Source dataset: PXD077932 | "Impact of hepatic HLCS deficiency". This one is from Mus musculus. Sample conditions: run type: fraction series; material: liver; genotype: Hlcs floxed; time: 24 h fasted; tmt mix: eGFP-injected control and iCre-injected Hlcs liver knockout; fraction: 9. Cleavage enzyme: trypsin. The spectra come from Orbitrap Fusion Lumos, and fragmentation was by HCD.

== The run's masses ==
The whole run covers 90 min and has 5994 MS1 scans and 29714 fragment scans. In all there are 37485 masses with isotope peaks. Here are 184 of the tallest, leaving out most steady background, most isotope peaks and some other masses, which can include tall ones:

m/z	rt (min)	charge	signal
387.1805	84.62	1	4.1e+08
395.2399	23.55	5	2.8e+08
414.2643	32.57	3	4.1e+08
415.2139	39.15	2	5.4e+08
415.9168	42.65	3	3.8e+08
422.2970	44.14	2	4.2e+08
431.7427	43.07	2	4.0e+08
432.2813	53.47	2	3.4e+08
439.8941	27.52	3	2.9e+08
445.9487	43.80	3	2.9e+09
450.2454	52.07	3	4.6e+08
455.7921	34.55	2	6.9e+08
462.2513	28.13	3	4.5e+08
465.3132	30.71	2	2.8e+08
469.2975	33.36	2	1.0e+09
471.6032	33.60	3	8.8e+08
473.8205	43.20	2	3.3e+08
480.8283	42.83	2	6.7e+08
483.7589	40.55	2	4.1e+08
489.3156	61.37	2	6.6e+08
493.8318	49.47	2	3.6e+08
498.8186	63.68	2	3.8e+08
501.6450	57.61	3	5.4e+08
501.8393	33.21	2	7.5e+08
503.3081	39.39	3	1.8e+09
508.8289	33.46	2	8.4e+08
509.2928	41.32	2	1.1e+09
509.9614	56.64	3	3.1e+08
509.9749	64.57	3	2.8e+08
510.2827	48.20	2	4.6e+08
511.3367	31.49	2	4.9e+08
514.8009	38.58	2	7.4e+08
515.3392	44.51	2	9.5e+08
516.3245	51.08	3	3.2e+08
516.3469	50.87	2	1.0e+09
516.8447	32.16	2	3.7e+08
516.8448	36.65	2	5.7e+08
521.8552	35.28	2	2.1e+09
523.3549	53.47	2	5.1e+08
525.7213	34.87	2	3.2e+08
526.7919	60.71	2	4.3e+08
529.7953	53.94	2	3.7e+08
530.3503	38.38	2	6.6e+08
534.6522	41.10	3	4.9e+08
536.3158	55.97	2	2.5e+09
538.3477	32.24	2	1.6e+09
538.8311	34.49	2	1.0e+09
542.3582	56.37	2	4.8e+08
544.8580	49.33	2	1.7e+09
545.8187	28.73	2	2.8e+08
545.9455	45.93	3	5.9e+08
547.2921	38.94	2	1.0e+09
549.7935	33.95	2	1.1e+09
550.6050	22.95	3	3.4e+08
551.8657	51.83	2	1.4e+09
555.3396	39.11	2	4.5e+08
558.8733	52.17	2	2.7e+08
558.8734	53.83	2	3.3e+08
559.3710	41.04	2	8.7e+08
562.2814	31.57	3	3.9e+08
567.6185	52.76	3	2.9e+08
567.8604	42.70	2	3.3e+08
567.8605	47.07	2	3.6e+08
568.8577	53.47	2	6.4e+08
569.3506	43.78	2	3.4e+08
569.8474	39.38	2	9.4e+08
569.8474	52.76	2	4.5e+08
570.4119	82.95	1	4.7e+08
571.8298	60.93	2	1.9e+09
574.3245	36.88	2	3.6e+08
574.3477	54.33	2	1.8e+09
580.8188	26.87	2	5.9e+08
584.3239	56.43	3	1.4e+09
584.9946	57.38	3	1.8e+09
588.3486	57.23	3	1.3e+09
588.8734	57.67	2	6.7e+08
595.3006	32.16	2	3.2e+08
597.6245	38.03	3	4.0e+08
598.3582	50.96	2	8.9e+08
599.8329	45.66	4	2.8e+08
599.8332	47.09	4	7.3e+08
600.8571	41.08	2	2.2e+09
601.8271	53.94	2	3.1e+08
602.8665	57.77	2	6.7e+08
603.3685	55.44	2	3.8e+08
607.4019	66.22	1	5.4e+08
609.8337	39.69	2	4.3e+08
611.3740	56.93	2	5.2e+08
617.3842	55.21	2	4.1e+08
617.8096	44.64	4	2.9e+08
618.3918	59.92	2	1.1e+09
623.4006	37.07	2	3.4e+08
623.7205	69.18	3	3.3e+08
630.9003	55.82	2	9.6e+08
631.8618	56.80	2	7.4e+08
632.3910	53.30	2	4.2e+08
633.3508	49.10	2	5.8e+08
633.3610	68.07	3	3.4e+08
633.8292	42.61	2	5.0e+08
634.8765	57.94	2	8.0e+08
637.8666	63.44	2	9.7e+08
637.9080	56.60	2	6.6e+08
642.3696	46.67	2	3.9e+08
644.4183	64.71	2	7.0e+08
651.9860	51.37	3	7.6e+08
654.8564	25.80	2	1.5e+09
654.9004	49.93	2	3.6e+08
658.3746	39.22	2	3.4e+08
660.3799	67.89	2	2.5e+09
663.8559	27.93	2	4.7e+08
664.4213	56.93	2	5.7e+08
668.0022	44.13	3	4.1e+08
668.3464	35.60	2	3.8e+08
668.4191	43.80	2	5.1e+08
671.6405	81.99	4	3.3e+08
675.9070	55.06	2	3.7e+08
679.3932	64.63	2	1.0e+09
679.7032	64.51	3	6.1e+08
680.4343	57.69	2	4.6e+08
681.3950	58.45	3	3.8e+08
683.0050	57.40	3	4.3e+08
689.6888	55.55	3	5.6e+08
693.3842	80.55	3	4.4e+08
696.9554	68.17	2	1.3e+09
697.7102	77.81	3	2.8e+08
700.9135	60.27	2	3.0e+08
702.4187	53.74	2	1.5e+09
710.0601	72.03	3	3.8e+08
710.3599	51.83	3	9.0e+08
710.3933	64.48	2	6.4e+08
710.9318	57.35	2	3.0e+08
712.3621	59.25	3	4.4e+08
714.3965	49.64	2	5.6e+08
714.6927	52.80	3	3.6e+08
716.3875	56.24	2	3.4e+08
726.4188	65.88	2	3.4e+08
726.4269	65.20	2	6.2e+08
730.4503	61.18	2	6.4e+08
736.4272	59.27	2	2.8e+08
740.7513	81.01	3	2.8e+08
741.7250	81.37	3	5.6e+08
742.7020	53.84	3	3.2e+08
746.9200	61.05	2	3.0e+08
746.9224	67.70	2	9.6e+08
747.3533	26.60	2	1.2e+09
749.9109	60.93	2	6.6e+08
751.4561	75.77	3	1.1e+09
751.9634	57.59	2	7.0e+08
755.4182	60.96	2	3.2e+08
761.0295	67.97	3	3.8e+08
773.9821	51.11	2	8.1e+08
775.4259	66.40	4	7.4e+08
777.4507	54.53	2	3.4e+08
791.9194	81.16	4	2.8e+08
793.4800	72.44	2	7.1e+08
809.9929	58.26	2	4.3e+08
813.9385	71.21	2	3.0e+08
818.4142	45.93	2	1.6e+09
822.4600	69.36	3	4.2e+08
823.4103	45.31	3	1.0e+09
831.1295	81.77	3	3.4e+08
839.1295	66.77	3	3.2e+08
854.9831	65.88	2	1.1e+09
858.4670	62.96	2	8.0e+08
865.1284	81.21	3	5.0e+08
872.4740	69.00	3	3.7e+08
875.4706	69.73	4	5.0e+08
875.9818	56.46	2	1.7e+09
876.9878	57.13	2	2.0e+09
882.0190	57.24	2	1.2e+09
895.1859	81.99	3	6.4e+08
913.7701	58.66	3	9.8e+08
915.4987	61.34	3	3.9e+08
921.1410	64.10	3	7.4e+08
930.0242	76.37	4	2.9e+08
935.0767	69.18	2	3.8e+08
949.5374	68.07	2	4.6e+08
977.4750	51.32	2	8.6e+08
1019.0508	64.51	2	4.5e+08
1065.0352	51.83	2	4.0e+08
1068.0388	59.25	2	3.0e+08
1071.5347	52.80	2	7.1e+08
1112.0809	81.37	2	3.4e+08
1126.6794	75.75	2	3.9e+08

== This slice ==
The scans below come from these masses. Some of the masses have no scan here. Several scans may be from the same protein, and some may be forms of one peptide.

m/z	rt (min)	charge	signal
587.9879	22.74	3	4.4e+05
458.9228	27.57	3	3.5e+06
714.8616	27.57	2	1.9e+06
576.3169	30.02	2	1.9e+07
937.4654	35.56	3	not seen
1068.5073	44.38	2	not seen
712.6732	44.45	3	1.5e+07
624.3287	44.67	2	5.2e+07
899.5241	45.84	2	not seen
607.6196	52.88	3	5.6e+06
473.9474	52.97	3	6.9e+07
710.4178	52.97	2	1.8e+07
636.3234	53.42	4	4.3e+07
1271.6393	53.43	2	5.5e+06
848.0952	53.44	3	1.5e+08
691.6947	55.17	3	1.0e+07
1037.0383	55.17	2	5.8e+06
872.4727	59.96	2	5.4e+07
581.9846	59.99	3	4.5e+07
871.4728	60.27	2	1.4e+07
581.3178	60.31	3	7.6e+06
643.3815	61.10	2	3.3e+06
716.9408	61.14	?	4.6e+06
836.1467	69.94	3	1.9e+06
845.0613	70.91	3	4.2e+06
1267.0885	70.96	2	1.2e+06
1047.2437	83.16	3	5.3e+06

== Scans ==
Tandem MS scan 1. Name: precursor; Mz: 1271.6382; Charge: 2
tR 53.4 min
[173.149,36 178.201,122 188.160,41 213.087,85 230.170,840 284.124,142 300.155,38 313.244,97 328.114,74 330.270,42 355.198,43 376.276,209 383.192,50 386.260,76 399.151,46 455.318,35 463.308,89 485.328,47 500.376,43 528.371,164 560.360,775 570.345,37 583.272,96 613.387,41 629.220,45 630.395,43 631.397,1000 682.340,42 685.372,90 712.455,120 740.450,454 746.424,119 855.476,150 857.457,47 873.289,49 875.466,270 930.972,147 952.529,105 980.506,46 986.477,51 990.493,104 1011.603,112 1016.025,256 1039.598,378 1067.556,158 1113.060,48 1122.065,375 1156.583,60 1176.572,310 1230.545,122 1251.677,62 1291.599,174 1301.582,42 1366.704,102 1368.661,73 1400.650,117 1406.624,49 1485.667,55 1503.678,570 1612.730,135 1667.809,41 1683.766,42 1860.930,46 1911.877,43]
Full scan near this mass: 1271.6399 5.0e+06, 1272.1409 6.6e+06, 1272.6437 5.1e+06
Assignments:
213.09: int DP
230.17: cleaved tag
284.12: int ADP
300.16: b3
328.11: int DPD
376.28: y1
383.19: int PDAV
399.15: int ADPD
455.32: int K(+229.16)P
463.31: y2
528.37: int AVK(+229.16)
560.36: y3
570.35: int K(+229.16)PD
583.27: b6
613.39: y4-H2O
629.22: int PDDWD
631.40: y4
682.34: b7
685.37: int K(+229.16)PDD
740.45: int PDAVK(+229.16)
746.42: y5
857.46: y6-H2O
875.47: y6
930.97: y12²⁺
980.51: y13²⁺
990.49: y7
1011.60: a8
1016.03: y14²⁺
1039.60: b8
1113.06: y16-H2O²⁺
1122.07: y16²⁺
1176.57: y8
1251.68: b10
1291.60: y9
1366.70: b11
1406.62: y10
1485.67: y11-H2O
1503.68: y11
1667.81: b13
1860.93: y12
1911.88: b15
Putative IDs:
#1 IADPDAVK(+229.16)PDDWDEDAPSK(+229.16) (prob. 99%)
Protein: Calnexin (Canx, P35564)

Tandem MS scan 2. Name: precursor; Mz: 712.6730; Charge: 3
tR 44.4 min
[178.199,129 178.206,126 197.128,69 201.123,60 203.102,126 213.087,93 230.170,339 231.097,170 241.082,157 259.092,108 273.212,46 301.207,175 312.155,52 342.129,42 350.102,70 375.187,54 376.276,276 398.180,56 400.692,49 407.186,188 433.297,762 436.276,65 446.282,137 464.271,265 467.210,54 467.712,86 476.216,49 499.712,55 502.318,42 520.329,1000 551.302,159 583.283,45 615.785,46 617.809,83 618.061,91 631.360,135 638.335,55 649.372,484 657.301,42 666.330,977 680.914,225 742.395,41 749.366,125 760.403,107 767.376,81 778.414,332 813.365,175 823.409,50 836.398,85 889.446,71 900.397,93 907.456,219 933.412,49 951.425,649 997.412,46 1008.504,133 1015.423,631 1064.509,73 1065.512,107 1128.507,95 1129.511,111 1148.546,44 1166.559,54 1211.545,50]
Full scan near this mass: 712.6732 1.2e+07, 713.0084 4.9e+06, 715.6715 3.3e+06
Assignments:
203.10: int TE-CO
213.09: int TE-H2O
230.17: cleaved tag
231.10: int TE
241.08: int EE-H2O
259.09: int EE
273.21: a1
301.21: b1
350.10: int SDM(+15.99)
376.28: y1
433.30: y2
436.28: a2
464.27: b2
502.32: y3-H2O
520.33: y3
551.30: b3
631.36: y4-H2O
638.34: a4
649.37: y4
666.33: b4
749.37: b5-CH4SO
760.40: y5-H2O
778.41: y5
813.37: b5
836.40: b6-CH4SO
889.45: y6-H2O
900.40: b6
907.46: y6
951.43: b7-CH4SO
997.41: b7-H2O
1008.50: y7
1015.42: b7
1064.51: b8-CH4SO
1128.51: b8
1129.51: b8+i
1211.55: b9-H2O
Putative IDs:
#1 (+229.16)-AYSDM(+15.99)SDLTEEESGK(+229.16) (prob. 99%)
Protein: Regulator of microtubule dynamics protein 3 (Rmdn3, Q3UJU9)

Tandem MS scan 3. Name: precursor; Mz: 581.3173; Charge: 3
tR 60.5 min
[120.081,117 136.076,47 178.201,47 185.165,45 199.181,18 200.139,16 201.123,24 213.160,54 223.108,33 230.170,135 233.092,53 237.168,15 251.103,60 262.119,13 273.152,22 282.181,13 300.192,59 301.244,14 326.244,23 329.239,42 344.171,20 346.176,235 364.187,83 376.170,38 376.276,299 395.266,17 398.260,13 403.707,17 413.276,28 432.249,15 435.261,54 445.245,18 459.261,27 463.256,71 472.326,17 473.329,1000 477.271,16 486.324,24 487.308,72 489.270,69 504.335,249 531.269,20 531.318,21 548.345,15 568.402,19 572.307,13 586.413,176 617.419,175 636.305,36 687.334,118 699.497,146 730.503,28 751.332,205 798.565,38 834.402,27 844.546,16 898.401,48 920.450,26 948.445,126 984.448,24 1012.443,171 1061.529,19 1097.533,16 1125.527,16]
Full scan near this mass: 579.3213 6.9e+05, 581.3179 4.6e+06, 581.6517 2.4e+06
Assignments:
120.08: imm. F
230.17: cleaved tag
301.24: a1
329.24: b1
376.28: y1
486.32: y2-H2O
487.31: y2-NH3
489.27: b2
504.34: y2
572.31: b3-CH4SO
617.42: y3
636.31: b3
687.33: b4-CH4SO
730.50: y4
751.33: b4
834.40: b5-CH4SO
844.55: y5
898.40: b5
948.45: b6-CH4SO
984.45: a6
1012.44: b6
1061.53: b7-CH4SO
1097.53: a7
1125.53: b7
Putative IDs:
#1 (+229.16)-VC(+57.02)M(+15.99)DFNIIQK(+229.16) (prob. 99%)
Protein: Isoleucine--tRNA ligase, cytoplasmic (Iars1, Q8BU30)

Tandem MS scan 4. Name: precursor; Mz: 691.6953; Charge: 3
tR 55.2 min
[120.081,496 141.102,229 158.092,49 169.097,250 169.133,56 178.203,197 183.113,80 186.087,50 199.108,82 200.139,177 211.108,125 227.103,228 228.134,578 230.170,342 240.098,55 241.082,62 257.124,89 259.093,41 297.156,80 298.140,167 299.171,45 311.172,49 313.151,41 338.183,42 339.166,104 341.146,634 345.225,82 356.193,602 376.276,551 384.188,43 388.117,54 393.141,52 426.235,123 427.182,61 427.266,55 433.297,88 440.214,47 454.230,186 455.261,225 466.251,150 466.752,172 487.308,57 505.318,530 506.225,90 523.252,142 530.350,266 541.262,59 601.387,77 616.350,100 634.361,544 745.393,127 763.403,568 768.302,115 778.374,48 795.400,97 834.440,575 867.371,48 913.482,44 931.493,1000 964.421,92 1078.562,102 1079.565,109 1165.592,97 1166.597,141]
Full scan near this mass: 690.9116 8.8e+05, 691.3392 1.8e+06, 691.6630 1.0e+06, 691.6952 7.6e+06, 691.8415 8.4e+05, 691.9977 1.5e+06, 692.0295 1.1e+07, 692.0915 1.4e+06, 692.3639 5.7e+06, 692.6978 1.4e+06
Assignments:
120.08: imm. F
141.10: int PA-CO
169.10: int PA
199.11: int PE-CO
200.14: a2
211.11: b2-NH3
227.10: int PE
228.13: b2
230.17: cleaved tag
241.08: int EE-H2O
257.12: int QQ
259.09: int EE
298.14: int PAE
338.18: b3-H2O
339.17: b3-NH3
341.15: int PEN
356.19: b3
376.28: y1
427.18: int PAEE
427.27: a4
440.21: int VPEN
454.23: int QVPE
455.26: b4
466.25: y6²⁺
466.75: y6²⁺+i
487.31: y2-H2O
505.32: y2
541.26: int PENIS
616.35: y3-H2O
634.36: y3
745.39: y4-H2O
763.40: y4
778.37: b7-NH3
795.40: b7
834.44: y5
913.48: y6-H2O
931.49: y6
1078.56: y7
1079.57: y7+i
1165.59: y8
Putative IDs:
#1 VQQVPENISFPAEEEK(+229.16) (prob. 99%)
Protein: Isoleucine--tRNA ligase, cytoplasmic (Iars1, Q8BU30)

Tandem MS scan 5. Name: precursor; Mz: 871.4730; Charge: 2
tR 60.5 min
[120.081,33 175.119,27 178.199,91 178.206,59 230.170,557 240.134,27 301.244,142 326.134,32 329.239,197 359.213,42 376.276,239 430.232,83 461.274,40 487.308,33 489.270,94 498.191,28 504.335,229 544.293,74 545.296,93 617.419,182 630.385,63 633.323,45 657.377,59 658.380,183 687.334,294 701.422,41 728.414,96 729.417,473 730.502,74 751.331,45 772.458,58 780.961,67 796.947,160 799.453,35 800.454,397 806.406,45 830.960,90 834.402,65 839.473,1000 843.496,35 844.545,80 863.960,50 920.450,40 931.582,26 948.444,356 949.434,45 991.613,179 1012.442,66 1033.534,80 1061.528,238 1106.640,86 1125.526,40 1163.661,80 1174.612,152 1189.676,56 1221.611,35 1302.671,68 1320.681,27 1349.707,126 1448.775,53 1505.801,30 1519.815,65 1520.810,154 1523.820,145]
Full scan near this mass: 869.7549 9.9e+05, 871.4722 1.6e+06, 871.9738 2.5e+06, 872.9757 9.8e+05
Same neutral mass as scan 3, in a different charge state and at about the same time. The peaks in common include scan 3's b4, b6, b7, y1, y2, y3, y4 and y5.
Assignments:
120.08: imm. F
230.17: cleaved tag
301.24: a1
329.24: b1
376.28: y1
461.27: a2
487.31: y2-NH3
489.27: b2
504.34: y2
617.42: y3
687.33: b4-CH4SO
730.50: y4
751.33: b4
834.40: b5-CH4SO
839.47: precursor-CH4SO²⁺
844.55: y5
948.44: b6-CH4SO
991.61: y6
1012.44: b6
1061.53: b7-CH4SO
1106.64: y7
1125.53: b7
1174.61: b8-CH4SO
1189.68: y8-CH4SO
1302.67: b9-CH4SO
1349.71: y9-CH4SO
Putative IDs:
#1 (+229.16)-VC(+57.02)M(+15.99)DFNIIQK(+229.16) (prob. 99%)
Protein: Isoleucine--tRNA ligase, cytoplasmic (Iars1, Q8BU30)

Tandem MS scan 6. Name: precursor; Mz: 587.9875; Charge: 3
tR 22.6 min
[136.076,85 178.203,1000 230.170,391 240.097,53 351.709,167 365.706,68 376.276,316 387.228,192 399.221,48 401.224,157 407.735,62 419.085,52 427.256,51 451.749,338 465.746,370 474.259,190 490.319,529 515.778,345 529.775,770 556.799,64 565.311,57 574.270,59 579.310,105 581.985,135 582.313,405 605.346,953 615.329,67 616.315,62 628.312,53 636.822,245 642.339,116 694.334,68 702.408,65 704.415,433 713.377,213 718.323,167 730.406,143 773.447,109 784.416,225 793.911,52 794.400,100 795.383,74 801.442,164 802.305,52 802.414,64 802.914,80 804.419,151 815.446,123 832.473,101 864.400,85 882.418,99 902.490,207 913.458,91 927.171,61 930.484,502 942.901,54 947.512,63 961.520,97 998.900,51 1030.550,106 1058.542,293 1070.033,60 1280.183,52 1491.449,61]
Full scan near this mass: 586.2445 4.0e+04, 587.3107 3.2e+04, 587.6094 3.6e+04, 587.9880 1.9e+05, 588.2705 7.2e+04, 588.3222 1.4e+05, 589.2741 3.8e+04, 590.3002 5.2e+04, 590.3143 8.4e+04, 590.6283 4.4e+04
Assignments:
230.17: cleaved tag
365.71: b5²⁺
376.28: y1
401.22: b6²⁺
407.74: y5-H2O²⁺
465.75: b7²⁺
490.32: y2
529.78: b8²⁺
579.31: b9²⁺
581.99: precursor-H2O³⁺
582.31: precursor-NH3³⁺
605.35: y3
628.31: b10-NH3²⁺
636.82: b10²⁺
642.34: b4-NH3
702.41: a5
704.42: y4
713.38: b5-NH3
730.41: b5
773.45: a6
784.42: b6-NH3
801.44: b6
815.45: y5-NH3
832.47: y5
902.49: a7
913.46: b7-NH3
930.48: b7
961.52: y6
1030.55: a8
1058.54: b8
Putative IDs:
#1 (+229.16)-RESGAAEQVDNK(+229.16) (prob. 99%)
Protein: Rabankyrin-5 (Ankfy1, Q810B6)

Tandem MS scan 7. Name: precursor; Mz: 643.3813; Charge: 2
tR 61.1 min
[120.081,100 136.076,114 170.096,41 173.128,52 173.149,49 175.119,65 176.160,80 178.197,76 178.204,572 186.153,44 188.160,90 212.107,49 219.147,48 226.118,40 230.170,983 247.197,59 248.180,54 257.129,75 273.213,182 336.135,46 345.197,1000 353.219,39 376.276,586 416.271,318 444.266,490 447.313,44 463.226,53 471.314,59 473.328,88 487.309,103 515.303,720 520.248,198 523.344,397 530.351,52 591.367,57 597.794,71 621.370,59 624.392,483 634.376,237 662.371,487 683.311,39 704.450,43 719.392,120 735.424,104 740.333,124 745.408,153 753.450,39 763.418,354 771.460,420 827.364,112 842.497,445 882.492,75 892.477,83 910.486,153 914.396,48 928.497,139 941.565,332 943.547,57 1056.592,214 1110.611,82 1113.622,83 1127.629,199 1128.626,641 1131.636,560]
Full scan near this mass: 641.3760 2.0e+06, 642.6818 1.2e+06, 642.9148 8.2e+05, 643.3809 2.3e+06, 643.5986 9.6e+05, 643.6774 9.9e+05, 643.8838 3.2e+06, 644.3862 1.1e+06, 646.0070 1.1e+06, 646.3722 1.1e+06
Assignments:
120.08: imm. F
230.17: cleaved tag
345.20: b1
376.28: y1
416.27: a2
444.27: b2
487.31: a3
515.30: b3
523.34: y2
624.39: y3
634.38: precursor-H2O²⁺
662.37: b4
735.42: a5
745.41: b5-H2O
753.45: y4-H2O
763.42: b5
771.46: y4
842.50: y5
882.49: a6
892.48: b6-H2O
910.49: b6
941.57: y6
Putative IDs:
#1 (+229.16)-DVAFTFK(+229.16) (prob. 99%)
Protein: Long-chain fatty acid transport protein 5 (Slc27a5, Q4LDG0)

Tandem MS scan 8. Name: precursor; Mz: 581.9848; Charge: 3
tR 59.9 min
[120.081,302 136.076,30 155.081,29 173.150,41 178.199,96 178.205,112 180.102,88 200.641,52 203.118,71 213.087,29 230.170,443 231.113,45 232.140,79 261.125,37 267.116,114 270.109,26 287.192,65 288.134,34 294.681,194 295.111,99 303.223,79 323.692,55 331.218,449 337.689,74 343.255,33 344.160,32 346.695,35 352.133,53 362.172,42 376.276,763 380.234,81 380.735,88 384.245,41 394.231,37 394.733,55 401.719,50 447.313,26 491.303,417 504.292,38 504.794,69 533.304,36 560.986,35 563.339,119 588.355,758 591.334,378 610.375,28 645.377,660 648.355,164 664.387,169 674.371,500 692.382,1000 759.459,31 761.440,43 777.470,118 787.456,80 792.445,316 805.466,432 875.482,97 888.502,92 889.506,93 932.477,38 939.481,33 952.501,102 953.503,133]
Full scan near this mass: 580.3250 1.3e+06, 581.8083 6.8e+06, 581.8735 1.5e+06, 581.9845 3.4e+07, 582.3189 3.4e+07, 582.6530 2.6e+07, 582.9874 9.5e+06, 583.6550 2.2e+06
Assignments:
120.08: imm. F
136.08: imm. Y
155.08: int GP
213.09: int PD
230.17: cleaved tag
261.13: int PY
267.12: int M(+15.99)F-CO
270.11: int GPD
294.68: y3²⁺
295.11: int M(+15.99)F
303.22: a1
331.22: b1
344.16: int PYT-H2O
352.13: int M(+15.99)FG
362.17: int PYT
376.28: y1
491.30: y2
563.34: a3
588.36: y3
591.33: b3
645.38: y4
664.39: a4
674.37: b4-H2O
692.38: b4
777.47: a5
787.46: b5-H2O
792.45: y5
805.47: b5
875.48: y6-CH4SO
888.50: b6-CH4SO
889.51: b6-CH4SO+i
939.48: y6
952.50: b6
Putative IDs:
#1 (+229.16)-TPYTIM(+15.99)FGPDK(+229.16) (prob. 99%)
Protein: Calnexin (Canx, P35564)

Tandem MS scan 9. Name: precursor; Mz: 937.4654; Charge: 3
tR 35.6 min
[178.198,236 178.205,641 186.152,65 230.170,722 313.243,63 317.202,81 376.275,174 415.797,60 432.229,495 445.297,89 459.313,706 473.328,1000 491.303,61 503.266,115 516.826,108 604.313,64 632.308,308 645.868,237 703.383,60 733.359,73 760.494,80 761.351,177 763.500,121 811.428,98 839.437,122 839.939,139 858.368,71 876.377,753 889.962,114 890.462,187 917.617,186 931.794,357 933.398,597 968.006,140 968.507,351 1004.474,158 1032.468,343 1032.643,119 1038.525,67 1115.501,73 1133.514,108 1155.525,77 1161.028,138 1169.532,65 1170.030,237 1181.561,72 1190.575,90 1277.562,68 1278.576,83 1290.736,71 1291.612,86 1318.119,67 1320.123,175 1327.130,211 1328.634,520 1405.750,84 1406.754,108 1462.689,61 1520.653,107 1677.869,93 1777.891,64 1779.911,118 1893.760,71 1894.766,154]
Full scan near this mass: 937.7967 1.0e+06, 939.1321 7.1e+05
Assignments:
230.17: cleaved tag
317.20: b1
376.28: y1
415.80: y3²⁺
432.23: b2
445.30: int SK(+229.16)
459.31: y4²⁺
473.33: y2
503.27: b3
516.83: y5²⁺
604.31: a4
632.31: b4
645.87: y7²⁺
703.38: y8²⁺
733.36: a5
761.35: b5
839.44: y11²⁺
839.94: y11²⁺+i
858.37: b6-H2O
876.38: b6
889.96: y12²⁺
890.46: y12²⁺+i
917.62: y4
931.79: precursor-NH3³⁺
933.40: b7
968.01: y14²⁺
1004.47: a8
1032.47: b8
1032.64: y5
1115.50: b9-H2O
1133.51: b9
1161.03: b18-NH3²⁺
1169.53: b18²⁺
1181.56: y18-NH3²⁺
1277.56: b11
1278.58: b11+i
1290.74: y7
1405.75: y8
1406.75: y8+i
1520.65: b13
1677.87: y11
1893.76: b16
1894.77: b16+i
Putative IDs:
#1 (+229.16)-SDAEEDGVTGSQDEEDSK(+229.16)PK(+229.16) (prob. 99%)
Protein: Calnexin (Canx, P35564)

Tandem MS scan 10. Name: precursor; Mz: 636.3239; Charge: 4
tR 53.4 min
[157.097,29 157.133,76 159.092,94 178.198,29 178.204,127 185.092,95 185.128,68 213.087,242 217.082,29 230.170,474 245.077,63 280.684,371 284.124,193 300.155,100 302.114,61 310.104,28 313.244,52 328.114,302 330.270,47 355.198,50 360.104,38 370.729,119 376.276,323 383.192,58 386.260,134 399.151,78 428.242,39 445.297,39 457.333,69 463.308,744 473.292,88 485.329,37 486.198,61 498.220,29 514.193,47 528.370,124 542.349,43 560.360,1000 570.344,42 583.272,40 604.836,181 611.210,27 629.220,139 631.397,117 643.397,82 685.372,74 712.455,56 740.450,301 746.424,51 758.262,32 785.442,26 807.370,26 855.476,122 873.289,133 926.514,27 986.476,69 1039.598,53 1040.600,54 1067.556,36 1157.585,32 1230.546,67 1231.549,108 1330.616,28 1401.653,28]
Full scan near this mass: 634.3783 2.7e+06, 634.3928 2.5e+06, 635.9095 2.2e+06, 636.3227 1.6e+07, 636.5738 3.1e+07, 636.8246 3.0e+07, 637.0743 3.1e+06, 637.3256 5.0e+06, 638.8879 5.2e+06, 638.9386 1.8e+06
The same neutral mass as scan 1, at another charge and at about the same time. The peaks in common include that scan's b3, b6, b8, y1, y2, y3, y4 and y5.
Assignments:
157.10: int PS-CO
157.13: a2
159.09: imm. W
185.09: int PS
185.13: b2
213.09: int DP
217.08: int DE-CO
230.17: cleaved tag
245.08: int DE
280.68: y3²⁺
284.12: int ADP
300.16: b3
302.11: int DW
328.11: int DPD
360.10: int DED
376.28: y1
383.19: int PDAV
399.15: int ADPD
445.30: y2-H2O
457.33: int VK(+229.16)
463.31: y2
514.19: int PDDW
528.37: int AVK(+229.16)
542.35: y3-H2O
560.36: y3
570.34: int K(+229.16)PD
583.27: b6
629.22: int PDDWD
631.40: y4
643.40: int DAVK(+229.16)
685.37: int K(+229.16)PDD
740.45: int PDAVK(+229.16)
746.42: y5
758.26: int PDDWDE
1039.60: b8
1040.60: b8+i
Putative IDs:
#1 IADPDAVK(+229.16)PDDWDEDAPSK(+229.16) (prob. 99%)
Protein: Calnexin (Canx, P35564)

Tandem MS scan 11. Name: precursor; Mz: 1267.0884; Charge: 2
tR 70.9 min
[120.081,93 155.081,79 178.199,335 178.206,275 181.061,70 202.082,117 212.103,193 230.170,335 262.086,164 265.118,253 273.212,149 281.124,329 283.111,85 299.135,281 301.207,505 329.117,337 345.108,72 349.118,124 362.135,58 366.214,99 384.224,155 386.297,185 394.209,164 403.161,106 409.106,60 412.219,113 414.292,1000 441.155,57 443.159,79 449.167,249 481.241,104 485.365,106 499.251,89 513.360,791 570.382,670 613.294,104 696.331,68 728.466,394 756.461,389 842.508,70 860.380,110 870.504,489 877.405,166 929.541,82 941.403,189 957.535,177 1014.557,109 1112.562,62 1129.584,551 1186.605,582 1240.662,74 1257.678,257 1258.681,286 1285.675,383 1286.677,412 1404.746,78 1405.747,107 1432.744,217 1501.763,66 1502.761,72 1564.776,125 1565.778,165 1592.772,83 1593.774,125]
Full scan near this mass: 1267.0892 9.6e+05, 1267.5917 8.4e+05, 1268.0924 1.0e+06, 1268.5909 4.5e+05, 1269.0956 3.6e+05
Assignments:
120.08: imm. F
155.08: int PG
202.08: int NS
212.10: int PGG
230.17: cleaved tag
262.09: int NM(+15.99)
265.12: y2-CH4SO
273.21: a1
299.14: int PGGS
301.21: b1
329.12: y2
349.12: int SNM(+15.99)
386.30: a2
412.22: int PGGSI
414.29: b2
443.16: y3
485.37: a3
499.25: int PGGSIS
513.36: b3
570.38: b4
728.47: a5
756.46: b5
842.51: a6
870.50: b6
877.41: y9-CH4SO
929.54: a7
941.40: y9
957.54: b7
1014.56: b8
1112.56: b9-NH3
1129.58: b9
1186.61: b10
1257.68: a11
1258.68: a11+i
1285.68: b11
1286.68: b11+i
1404.75: a12
1405.75: a12+i
1432.74: b12
1564.78: a13
1565.78: a13+i
1592.77: b13
1593.77: b13+i
Putative IDs:
#1 (+229.16)-ALVGWNSGDGVFC(+57.02)PGGSISNM(+15.99)Y (prob. 99%)
Protein: Cysteine sulfinic acid decarboxylase (Csad, Q9DBE0)

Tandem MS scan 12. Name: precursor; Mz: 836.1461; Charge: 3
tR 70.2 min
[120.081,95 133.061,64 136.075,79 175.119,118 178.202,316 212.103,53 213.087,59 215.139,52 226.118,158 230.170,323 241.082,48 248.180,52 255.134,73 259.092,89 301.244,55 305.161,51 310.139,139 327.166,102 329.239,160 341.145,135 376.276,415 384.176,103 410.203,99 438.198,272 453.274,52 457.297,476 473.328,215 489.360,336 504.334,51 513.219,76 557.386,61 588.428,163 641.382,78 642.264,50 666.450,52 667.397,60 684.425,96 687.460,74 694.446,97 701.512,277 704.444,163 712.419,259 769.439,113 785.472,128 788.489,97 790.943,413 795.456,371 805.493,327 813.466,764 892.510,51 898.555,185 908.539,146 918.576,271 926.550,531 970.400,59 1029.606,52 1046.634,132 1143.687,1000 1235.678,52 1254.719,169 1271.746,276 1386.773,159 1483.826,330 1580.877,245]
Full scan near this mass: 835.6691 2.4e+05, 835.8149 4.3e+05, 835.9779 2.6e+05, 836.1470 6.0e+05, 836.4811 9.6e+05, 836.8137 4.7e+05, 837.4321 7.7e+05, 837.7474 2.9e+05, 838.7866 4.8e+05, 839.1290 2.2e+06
Assignments:
120.08: imm. F
175.12: y1
213.09: int PD
215.14: int TL
226.12: int QP
230.17: cleaved tag
301.24: a1
305.16: y2-NH3
310.14: int PPD
329.24: b1
341.15: int PDQ
438.20: int PPDQ
457.30: b2
641.38: b4
684.43: a5
704.44: y6
712.42: b5
785.47: a6
790.94: y14²⁺
795.46: b6-H2O
805.49: y7
813.47: b6
898.56: a7
908.54: b7-H2O
918.58: y8
926.55: b7
1029.61: y9-NH3
1046.63: y9
1143.69: y10
1235.68: b10
1254.72: y11-NH3
1271.75: y11
1386.77: y12
1483.83: y13
1580.88: y14
Putative IDs:
#1 (+229.16)-VQPSATLPPDQPQITGLVLFR (prob. 99%)
Protein: Extracellular superoxide dismutase [Cu-Zn] (Sod3, O09164)

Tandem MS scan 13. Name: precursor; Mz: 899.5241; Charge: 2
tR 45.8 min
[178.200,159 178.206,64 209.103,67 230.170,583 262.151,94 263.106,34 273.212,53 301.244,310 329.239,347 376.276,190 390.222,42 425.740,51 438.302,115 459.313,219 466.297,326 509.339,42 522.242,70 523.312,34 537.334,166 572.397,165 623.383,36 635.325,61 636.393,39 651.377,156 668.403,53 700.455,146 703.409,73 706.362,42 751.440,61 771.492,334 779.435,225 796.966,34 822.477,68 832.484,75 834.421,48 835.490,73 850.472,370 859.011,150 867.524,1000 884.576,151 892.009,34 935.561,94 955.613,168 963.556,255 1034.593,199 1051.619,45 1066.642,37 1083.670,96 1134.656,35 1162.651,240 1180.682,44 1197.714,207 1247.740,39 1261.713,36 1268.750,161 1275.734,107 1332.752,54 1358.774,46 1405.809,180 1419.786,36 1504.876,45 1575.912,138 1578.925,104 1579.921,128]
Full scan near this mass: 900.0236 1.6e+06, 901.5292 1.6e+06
Assignments:
230.17: cleaved tag
301.24: a1
329.24: b1
376.28: y1
425.74: b6²⁺
438.30: a2
459.31: y2-CH4SO
466.30: b2
509.34: a3
523.31: y2
537.33: b3
572.40: y3-CH4SO
623.38: a4
636.39: y3
651.38: b4
700.46: y4-CH4SO
751.44: a5
771.49: y5-CH4SO
779.44: b5
822.48: a6
835.49: y5
850.47: b6
867.52: precursor-CH4SO²⁺
884.58: y6-CH4SO
935.56: a7
955.61: y7-CH4SO
963.56: b7
1034.59: b8
1083.67: y8-CH4SO
1134.66: a9
1162.65: b9
1197.71: y9-CH4SO
1247.74: a10
1261.71: y9
1268.75: y10-CH4SO
1275.73: b10
1332.75: y10
1358.77: b11-CH4SO
1405.81: y11-CH4SO
Putative IDs:
#1 (+229.16)-VHANQAIAQLM(+15.99)K(+229.16) (prob. 99%)
Protein: Bile acid-CoA:amino acid N-acyltransferase (Baat, Q91X34)

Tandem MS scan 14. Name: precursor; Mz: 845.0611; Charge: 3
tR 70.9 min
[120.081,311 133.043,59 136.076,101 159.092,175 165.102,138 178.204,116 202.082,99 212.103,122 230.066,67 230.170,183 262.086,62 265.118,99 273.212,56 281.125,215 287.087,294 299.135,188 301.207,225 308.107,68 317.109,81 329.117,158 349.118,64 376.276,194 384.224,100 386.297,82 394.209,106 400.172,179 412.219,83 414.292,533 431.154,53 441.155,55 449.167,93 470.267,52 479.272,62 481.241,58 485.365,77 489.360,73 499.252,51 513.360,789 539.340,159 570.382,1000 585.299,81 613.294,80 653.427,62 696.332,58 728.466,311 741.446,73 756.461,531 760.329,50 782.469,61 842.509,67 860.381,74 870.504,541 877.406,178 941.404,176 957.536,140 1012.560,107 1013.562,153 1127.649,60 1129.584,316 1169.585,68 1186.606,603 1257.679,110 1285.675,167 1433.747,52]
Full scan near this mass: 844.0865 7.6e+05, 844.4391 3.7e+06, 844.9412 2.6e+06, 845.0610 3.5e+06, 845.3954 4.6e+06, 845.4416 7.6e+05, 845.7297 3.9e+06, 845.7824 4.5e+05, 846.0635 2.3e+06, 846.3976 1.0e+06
The same neutral mass as scan 11, at another charge and at about the same time. Shared peaks include that scan's b5, b6, b7, b9, b10, b11, y2 and y9.
Assignments:
120.08: imm. F
133.04: imm. C(cam)
136.08: imm. Y
159.09: imm. W
202.08: int NS
212.10: int PGG
230.17: cleaved tag
262.09: int NM(+15.99)
265.12: y2-CH4SO
273.21: a1
299.14: int PGGS
301.21: b1
308.11: int FC(+57.02)
317.11: int SGDG
329.12: y2
349.12: int SNM(+15.99)
386.30: a2
412.22: int PGGSI
414.29: b2
485.37: a3
499.25: int PGGSIS
513.36: b3
570.38: b4
728.47: a5
756.46: b5
842.51: a6
870.50: b6
877.41: y9-CH4SO
941.40: y9
957.54: b7
1129.58: b9
1169.59: b10-NH3
1186.61: b10
1257.68: a11
1285.68: b11
Putative IDs:
#1 (+229.16)-ALVGWNSGDGVFC(+57.02)PGGSISNM(+15.99)Y (prob. 98%)
Protein: Cysteine sulfinic acid decarboxylase (Csad, Q9DBE0)

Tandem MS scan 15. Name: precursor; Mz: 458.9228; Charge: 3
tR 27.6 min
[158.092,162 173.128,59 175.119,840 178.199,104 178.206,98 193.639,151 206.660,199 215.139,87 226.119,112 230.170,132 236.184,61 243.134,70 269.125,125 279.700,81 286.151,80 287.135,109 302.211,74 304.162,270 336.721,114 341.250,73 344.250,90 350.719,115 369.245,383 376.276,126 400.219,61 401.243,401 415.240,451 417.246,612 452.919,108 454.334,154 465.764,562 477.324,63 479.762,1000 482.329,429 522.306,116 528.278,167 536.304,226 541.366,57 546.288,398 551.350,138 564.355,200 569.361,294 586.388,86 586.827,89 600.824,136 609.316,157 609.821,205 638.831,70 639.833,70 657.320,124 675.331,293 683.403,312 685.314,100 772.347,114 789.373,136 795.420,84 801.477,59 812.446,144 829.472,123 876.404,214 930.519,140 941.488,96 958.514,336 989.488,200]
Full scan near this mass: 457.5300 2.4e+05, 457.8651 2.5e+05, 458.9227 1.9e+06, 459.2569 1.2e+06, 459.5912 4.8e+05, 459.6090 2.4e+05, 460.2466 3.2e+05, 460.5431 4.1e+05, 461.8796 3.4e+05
Assignments:
158.09: y1-NH3
175.12: y1
193.64: b1²⁺
215.14: int EL-CO
230.17: cleaved tag
243.13: int EL
286.15: y2-H2O
287.14: y2-NH3
304.16: y2
350.72: b4²⁺
400.22: y3-NH3
415.24: b5²⁺
417.25: y3
452.92: precursor-H2O³⁺
479.76: b6²⁺
482.33: b2-NH3
528.28: y4-H2O
536.30: b7²⁺
546.29: y4
569.36: b3-NH3
586.39: b3
600.82: b8²⁺
657.32: y5-H2O
675.33: y5
683.40: b4-NH3
772.35: y6-NH3
789.37: y6
801.48: a5
812.45: b5-NH3
829.47: b5
876.40: y7
930.52: a6
941.49: b6-NH3
958.51: b6
989.49: y8
Putative IDs:
#1 (+229.16)-RLSNEELER (prob. 99%)
Protein: Isoleucine--tRNA ligase, cytoplasmic (Iars1, Q8BU30)

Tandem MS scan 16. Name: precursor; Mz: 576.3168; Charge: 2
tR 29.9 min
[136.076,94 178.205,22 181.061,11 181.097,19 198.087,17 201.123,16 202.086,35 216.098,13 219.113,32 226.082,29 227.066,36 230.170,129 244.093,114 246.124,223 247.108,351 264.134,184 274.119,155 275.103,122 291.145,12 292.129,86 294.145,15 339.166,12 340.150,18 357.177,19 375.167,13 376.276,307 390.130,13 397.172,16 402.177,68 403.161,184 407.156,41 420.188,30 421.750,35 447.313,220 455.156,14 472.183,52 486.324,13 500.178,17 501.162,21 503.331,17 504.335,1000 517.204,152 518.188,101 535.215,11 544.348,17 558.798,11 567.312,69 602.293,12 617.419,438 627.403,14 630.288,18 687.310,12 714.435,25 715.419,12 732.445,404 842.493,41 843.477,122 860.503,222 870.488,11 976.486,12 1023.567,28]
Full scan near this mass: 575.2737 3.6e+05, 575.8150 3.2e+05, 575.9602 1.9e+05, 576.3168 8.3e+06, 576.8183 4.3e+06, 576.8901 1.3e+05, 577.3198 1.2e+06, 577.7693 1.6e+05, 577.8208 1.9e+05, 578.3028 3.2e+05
Assignments:
136.08: imm. Y
216.10: int QD-CO
230.17: cleaved tag
244.09: int QD
264.13: a2
274.12: b2-H2O
275.10: b2-NH3
292.13: b2
357.18: int QDL
376.28: y1
402.18: b3-H2O
403.16: b3-NH3
407.16: int YQD
420.19: b3
421.75: y6-H2O²⁺
447.31: y2
486.32: y3-H2O
504.34: y3
517.20: b4-H2O
518.19: b4-NH3
535.22: b4
567.31: precursor-H2O²⁺
617.42: y4
630.29: b5-H2O
687.31: b6-H2O
714.44: y5-H2O
715.42: y5-NH3
732.45: y5
842.49: y6-H2O
843.48: y6-NH3
860.50: y6
1023.57: y7
Putative IDs:
#1 QYQDLGAK(+229.16) (prob. 99%)
Protein: Mitochondrial inner membrane m-AAA protease component AFG3L2 (Afg3l2, Q8JZQ2) (or a close relative)

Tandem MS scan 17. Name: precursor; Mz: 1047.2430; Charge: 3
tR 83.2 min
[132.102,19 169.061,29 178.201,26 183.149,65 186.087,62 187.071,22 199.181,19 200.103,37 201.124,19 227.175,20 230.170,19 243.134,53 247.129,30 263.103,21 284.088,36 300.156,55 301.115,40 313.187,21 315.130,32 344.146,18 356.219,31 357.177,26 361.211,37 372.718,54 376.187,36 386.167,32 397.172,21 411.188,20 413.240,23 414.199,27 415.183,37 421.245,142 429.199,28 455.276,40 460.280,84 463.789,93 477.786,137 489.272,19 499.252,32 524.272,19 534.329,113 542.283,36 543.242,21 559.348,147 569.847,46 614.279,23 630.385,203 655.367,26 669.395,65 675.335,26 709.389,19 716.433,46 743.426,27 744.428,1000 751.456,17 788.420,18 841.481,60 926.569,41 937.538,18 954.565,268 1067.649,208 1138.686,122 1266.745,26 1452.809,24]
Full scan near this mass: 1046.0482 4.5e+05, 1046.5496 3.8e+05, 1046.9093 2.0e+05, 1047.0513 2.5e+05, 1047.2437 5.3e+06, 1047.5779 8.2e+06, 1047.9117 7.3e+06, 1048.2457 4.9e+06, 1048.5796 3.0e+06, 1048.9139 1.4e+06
Assignments:
132.10: y1
186.09: int AN
187.07: int AD
199.18: int IL-CO
200.10: int AQ
227.18: int IL
230.17: cleaved tag
243.13: int EL
247.13: y2
263.10: int DF
300.16: int ADI
301.12: int GQD
313.19: int LAQ
315.13: int QAD
344.15: int DID
356.22: int LEL
357.18: y3-H2O
361.21: b1
376.19: int IDF
386.17: int AQAD
413.24: int LLGE
414.20: y4-H2O
415.18: y4-NH3
429.20: int GELE
460.28: b2
489.27: int IDFL
559.35: b3
630.39: b4
716.43: a5
744.43: b5
841.48: b6
926.57: a7
937.54: b7-NH3
954.57: b7
1067.65: b8
1138.69: b9
1266.75: b10
1452.81: b12
Putative IDs:
#1 (+229.16)-MVVANPILAQADIDFLLGELELLGQDL (prob. 99%)
Protein: Cysteine sulfinic acid decarboxylase (Csad, Q9DBE0)

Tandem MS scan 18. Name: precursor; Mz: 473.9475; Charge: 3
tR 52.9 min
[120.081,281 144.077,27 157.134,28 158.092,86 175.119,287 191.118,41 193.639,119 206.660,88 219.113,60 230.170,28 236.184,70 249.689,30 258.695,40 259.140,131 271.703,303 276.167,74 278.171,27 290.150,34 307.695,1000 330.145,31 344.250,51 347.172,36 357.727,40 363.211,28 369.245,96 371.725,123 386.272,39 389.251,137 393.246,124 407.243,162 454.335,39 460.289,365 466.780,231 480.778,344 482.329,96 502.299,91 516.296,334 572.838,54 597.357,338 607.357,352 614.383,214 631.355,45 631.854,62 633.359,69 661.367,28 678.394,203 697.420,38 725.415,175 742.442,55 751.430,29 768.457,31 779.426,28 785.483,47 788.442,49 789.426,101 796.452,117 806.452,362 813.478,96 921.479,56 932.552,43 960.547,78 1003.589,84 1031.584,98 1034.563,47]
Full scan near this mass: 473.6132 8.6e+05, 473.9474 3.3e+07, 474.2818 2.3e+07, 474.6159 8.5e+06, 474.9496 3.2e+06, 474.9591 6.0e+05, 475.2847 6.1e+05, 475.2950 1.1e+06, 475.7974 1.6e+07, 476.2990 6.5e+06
Assignments:
120.08: imm. F
158.09: y1-NH3
175.12: y1
191.12: int AF-CO
193.64: b1²⁺
219.11: int AF
230.17: cleaved tag
259.14: y2-NH3
276.17: y2
290.15: int AFA
307.70: b3²⁺
347.17: int QAF
363.21: b4-NH3²⁺
371.73: b4²⁺
386.27: b1
389.25: y3
407.24: b5²⁺
460.29: y4
480.78: b6²⁺
482.33: b2-NH3
516.30: b7²⁺
572.84: b8²⁺
597.36: b3-NH3
607.36: y5
614.38: b3
661.37: y6-NH3
678.39: y6
725.42: b4-NH3
742.44: b4
785.48: a5
788.44: y7-H2O
789.43: y7-NH3
796.45: b5-NH3
806.45: y7
813.48: b5
921.48: y8
932.55: a6
960.55: b6
1003.59: a7
1031.58: b7
1034.56: y9
Putative IDs:
#1 (+229.16)-RIDQAFALTR (prob. 99%)
Protein: Cysteine sulfinic acid decarboxylase (Csad, Q9DBE0)

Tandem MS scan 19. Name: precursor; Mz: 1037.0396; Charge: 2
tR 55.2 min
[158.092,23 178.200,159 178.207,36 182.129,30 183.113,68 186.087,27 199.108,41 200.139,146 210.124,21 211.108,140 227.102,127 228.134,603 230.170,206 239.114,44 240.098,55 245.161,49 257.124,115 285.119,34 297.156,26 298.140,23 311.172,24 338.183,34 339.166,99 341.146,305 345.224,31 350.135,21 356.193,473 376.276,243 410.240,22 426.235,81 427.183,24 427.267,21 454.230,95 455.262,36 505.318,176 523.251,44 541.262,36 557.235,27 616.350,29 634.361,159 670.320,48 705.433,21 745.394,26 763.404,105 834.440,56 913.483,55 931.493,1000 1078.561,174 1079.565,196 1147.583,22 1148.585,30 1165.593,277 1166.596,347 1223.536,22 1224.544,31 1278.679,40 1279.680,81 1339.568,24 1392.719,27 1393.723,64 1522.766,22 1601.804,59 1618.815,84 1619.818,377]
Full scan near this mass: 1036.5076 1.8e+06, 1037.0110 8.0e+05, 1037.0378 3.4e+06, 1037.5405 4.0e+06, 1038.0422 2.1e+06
Same neutral mass as scan 4, at another charge and at about the same time. Recurring here: that scan's y1, y2, y3, y4, y5, y6, y7 and y8.
Assignments:
199.11: int PE-CO
200.14: a2
210.12: b2-H2O
211.11: b2-NH3
227.10: int PE
228.13: b2
230.17: cleaved tag
257.12: int QQ
298.14: int PAE
338.18: b3-H2O
339.17: b3-NH3
341.15: int PEN
356.19: b3
376.28: y1
427.18: int PAEE
427.27: a4
454.23: int QVPE
455.26: b4
505.32: y2
541.26: int PENIS
616.35: y3-H2O
634.36: y3
745.39: y4-H2O
763.40: y4
834.44: y5
913.48: y6-H2O
931.49: y6
1078.56: y7
1079.57: y7+i
1147.58: y8-H2O
1148.59: y8-H2O+i
1165.59: y8
1166.60: y8+i
1278.68: y9
1392.72: y10
1618.82: y12
Putative IDs:
#1 VQQVPENISFPAEEEK(+229.16) (prob. 99%)
Protein: Isoleucine--tRNA ligase, cytoplasmic (Iars1, Q8BU30)

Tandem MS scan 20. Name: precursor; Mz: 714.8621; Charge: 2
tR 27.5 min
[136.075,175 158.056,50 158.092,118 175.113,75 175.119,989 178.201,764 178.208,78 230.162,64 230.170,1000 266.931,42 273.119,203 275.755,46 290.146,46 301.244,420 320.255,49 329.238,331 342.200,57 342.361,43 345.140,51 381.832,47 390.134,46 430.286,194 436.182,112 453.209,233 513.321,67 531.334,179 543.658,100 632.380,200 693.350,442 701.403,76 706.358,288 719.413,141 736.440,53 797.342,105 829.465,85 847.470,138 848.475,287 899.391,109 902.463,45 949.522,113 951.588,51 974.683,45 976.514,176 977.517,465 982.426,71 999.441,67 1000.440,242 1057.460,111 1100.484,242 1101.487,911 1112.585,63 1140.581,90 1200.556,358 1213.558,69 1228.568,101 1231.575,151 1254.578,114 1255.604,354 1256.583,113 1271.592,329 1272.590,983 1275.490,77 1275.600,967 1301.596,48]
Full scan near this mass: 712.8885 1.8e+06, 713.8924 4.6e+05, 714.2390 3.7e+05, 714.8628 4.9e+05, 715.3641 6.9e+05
Assignments:
136.08: imm. Y
158.09: y1-NH3
175.12: y1
230.17: cleaved tag
273.12: y2-NH3
290.15: y2
301.24: a1
329.24: b1
345.14: int SQE
430.29: b2
436.18: y3-NH3
453.21: y3
513.32: b3-H2O
531.33: b3
632.38: b4
701.40: b5-H2O
719.41: b5
797.34: y6
829.47: b6-H2O
847.47: b6
976.51: b7
999.44: y8
1100.48: y9
Putative IDs:
#1 (+229.16)-VTTTSQEYDR (prob. 99%)
Protein: Cyclin-G-associated kinase (Gak, Q99KY4)

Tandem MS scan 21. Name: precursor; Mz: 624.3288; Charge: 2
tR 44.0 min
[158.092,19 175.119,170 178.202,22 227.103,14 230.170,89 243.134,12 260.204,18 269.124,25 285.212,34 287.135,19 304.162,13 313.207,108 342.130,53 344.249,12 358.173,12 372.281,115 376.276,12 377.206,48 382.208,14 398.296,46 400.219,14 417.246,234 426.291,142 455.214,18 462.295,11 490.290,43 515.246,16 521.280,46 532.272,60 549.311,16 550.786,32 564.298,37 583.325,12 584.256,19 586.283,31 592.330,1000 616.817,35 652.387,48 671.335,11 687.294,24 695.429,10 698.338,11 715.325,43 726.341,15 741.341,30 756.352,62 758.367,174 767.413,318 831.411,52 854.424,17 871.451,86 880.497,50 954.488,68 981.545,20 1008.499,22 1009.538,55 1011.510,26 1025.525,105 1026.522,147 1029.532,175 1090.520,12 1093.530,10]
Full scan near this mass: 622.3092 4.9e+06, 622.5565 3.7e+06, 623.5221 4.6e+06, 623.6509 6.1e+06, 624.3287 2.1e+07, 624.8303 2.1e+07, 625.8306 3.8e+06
Assignments:
158.09: y1-NH3
175.12: y1
230.17: cleaved tag
287.14: y2-NH3
304.16: y2
342.13: int PED
377.21: b1
400.22: y3-NH3
417.25: y3
426.29: b2-CH4SO
455.21: int IPED
462.30: a2
490.29: b2
515.25: y4-NH3
532.27: y4
584.26: int PEDLE
592.33: precursor-CH4SO²⁺
652.39: b4-CH4SO
741.34: y6-NH3
758.37: y6
767.41: b5-CH4SO
831.41: b5
854.42: y7-NH3
871.45: y7
880.50: b6-CH4SO
1009.54: b7-CH4SO
Putative IDs:
#1 (+229.16)-M(+15.99)IPEDLER (prob. 99%)
Protein: Cysteine sulfinic acid decarboxylase (Csad, Q9DBE0)

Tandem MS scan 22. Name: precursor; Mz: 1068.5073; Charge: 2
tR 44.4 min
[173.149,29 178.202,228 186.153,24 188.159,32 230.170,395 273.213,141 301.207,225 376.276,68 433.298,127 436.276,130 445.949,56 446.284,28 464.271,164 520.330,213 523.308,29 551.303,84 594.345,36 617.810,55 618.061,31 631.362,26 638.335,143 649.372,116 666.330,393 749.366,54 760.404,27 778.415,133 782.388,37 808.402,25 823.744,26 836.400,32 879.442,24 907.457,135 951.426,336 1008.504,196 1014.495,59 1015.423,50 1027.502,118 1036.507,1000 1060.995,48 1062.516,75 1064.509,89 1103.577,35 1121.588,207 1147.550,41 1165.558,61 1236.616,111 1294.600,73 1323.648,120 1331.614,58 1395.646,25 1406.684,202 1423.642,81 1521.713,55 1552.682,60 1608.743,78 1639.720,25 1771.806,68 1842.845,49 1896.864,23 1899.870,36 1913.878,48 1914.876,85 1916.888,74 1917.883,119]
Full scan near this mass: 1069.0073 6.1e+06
The same neutral mass as scan 2, at another charge and at about the same time. Shared peaks include scan 2's b7, y1, y2, y3, y4, y5, y6 and y7.
Assignments:
230.17: cleaved tag
273.21: a1
301.21: b1
376.28: y1
433.30: y2
436.28: a2
464.27: b2
520.33: y3
523.31: a3
551.30: b3
631.36: y4-H2O
638.34: a4
649.37: y4
666.33: b4
749.37: b5-CH4SO
760.40: y5-H2O
778.42: y5
836.40: b6-CH4SO
907.46: y6
951.43: b7-CH4SO
1008.50: y7
1015.42: b7
1036.51: precursor-CH4SO²⁺
1064.51: b8-CH4SO
1103.58: y8-H2O
1121.59: y8
1165.56: b9-CH4SO
1236.62: y9
1294.60: b10-CH4SO
1323.65: y10
1406.68: y11-CH4SO
1423.64: b11-CH4SO
1521.71: y12-CH4SO
1552.68: b12-CH4SO
1608.74: y13-CH4SO
1639.72: b13-CH4SO
1771.81: y14-CH4SO
Putative IDs:
#1 (+229.16)-AYSDM(+15.99)SDLTEEESGK(+229.16) (prob. 99%)
Protein: Regulator of microtubule dynamics protein 3 (Rmdn3, Q3UJU9)

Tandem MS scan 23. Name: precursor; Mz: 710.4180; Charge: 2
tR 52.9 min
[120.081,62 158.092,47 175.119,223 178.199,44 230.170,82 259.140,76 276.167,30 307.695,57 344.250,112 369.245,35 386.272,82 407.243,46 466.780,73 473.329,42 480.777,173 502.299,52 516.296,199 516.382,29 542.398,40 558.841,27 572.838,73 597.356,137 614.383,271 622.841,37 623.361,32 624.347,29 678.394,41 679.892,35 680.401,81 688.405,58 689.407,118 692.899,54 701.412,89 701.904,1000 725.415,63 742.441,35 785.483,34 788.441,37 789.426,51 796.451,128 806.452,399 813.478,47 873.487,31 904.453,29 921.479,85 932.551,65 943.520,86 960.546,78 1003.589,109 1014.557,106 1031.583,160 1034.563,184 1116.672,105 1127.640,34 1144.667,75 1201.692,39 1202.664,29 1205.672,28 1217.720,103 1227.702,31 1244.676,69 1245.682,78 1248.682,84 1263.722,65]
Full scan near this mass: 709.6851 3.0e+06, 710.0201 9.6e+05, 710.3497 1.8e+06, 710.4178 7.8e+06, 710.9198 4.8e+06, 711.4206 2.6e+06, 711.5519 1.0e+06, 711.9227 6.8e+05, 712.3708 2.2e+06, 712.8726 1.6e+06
The same neutral mass as scan 18, at another charge and at about the same time. Recurring here: scan 18's b7²⁺, b8²⁺, y1, y2, y6, y7, y8 and y9.
Assignments:
120.08: imm. F
158.09: y1-NH3
175.12: y1
230.17: cleaved tag
259.14: y2-NH3
276.17: y2
386.27: b1
407.24: b5²⁺
480.78: b6²⁺
516.30: b7²⁺
572.84: b8²⁺
597.36: b3-NH3
614.38: b3
623.36: b9²⁺
678.39: y6
701.41: precursor-H2O²⁺
701.90: precursor-NH3²⁺
725.42: b4-NH3
742.44: b4
785.48: a5
788.44: y7-H2O
789.43: y7-NH3
796.45: b5-NH3
806.45: y7
813.48: b5
904.45: y8-NH3
921.48: y8
932.55: a6
943.52: b6-NH3
960.55: b6
1003.59: a7
1014.56: b7-NH3
1031.58: b7
1034.56: y9
1116.67: a8
1127.64: b8-NH3
1144.67: b8
1227.70: b9-H2O
Putative IDs:
#1 (+229.16)-RIDQAFALTR (prob. 99%)
Protein: Cysteine sulfinic acid decarboxylase (Csad, Q9DBE0)

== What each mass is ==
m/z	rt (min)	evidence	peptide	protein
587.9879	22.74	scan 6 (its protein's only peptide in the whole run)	(+229.16)-RESGAAEQVDNK(+229.16)	Ankfy1 (rests on one peptide)
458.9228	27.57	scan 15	(+229.16)-RLSNEELER	Iars1
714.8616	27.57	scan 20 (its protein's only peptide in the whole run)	(+229.16)-VTTTSQEYDR	Gak (rests on one peptide)
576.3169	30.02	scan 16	QYQDLGAK(+229.16)	Afg3l2 (or a close relative)
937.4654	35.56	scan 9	(+229.16)-SDAEEDGVTGSQDEEDSK(+229.16)PK(+229.16)	Canx
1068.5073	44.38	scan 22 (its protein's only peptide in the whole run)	(+229.16)-AYSDM(+15.99)SDLTEEESGK(+229.16)	Rmdn3 (rests on one peptide)
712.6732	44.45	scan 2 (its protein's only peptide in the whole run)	(+229.16)-AYSDM(+15.99)SDLTEEESGK(+229.16)	Rmdn3 (rests on one peptide)
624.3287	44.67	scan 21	(+229.16)-M(+15.99)IPEDLER	Csad
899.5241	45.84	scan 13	(+229.16)-VHANQAIAQLM(+15.99)K(+229.16)	Baat
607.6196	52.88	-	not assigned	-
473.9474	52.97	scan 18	(+229.16)-RIDQAFALTR	Csad
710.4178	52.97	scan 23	(+229.16)-RIDQAFALTR	Csad
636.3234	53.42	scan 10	IADPDAVK(+229.16)PDDWDEDAPSK(+229.16)	Canx
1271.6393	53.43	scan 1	IADPDAVK(+229.16)PDDWDEDAPSK(+229.16)	Canx
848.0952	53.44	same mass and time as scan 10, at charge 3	IADPDAVK(+229.16)PDDWDEDAPSK(+229.16)	Canx
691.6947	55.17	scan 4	VQQVPENISFPAEEEK(+229.16)	Iars1
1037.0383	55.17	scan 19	VQQVPENISFPAEEEK(+229.16)	Iars1
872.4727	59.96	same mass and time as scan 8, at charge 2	(+229.16)-TPYTIM(+15.99)FGPDK(+229.16)	Canx
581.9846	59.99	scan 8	(+229.16)-TPYTIM(+15.99)FGPDK(+229.16)	Canx
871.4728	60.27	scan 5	(+229.16)-VC(+57.02)M(+15.99)DFNIIQK(+229.16)	Iars1
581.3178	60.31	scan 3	(+229.16)-VC(+57.02)M(+15.99)DFNIIQK(+229.16)	Iars1
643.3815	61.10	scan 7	(+229.16)-DVAFTFK(+229.16)	Slc27a5
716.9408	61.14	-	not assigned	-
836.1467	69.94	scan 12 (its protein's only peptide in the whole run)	(+229.16)-VQPSATLPPDQPQITGLVLFR	Sod3 (rests on one peptide)
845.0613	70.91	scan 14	(+229.16)-ALVGWNSGDGVFC(+57.02)PGGSISNM(+15.99)Y	Csad
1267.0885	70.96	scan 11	(+229.16)-ALVGWNSGDGVFC(+57.02)PGGSISNM(+15.99)Y	Csad
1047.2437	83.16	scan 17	(+229.16)-MVVANPILAQADIDFLLGELELLGQDL	Csad

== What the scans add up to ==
- Scans 1, 8, 9 and 10: 3 peptides of Calnexin (Canx, P35564). These scans cover residues 184-194, 294-312 and 553-572 of its 591 residues.
- Scans 3, 4, 5, 15 and 19: 3 peptides of Isoleucine--tRNA ligase, cytoplasmic (Iars1, Q8BU30). These scans cover residues 2-17, 335-344 and 918-926 of its 1262 residues.
- Scans 11, 14, 17, 18, 21 and 23: 4 peptides of Cysteine sulfinic acid decarboxylase (Csad, Q9DBE0). These scans cover residues 137-158, 219-226, 380-389 and 467-493 of its 493 residues.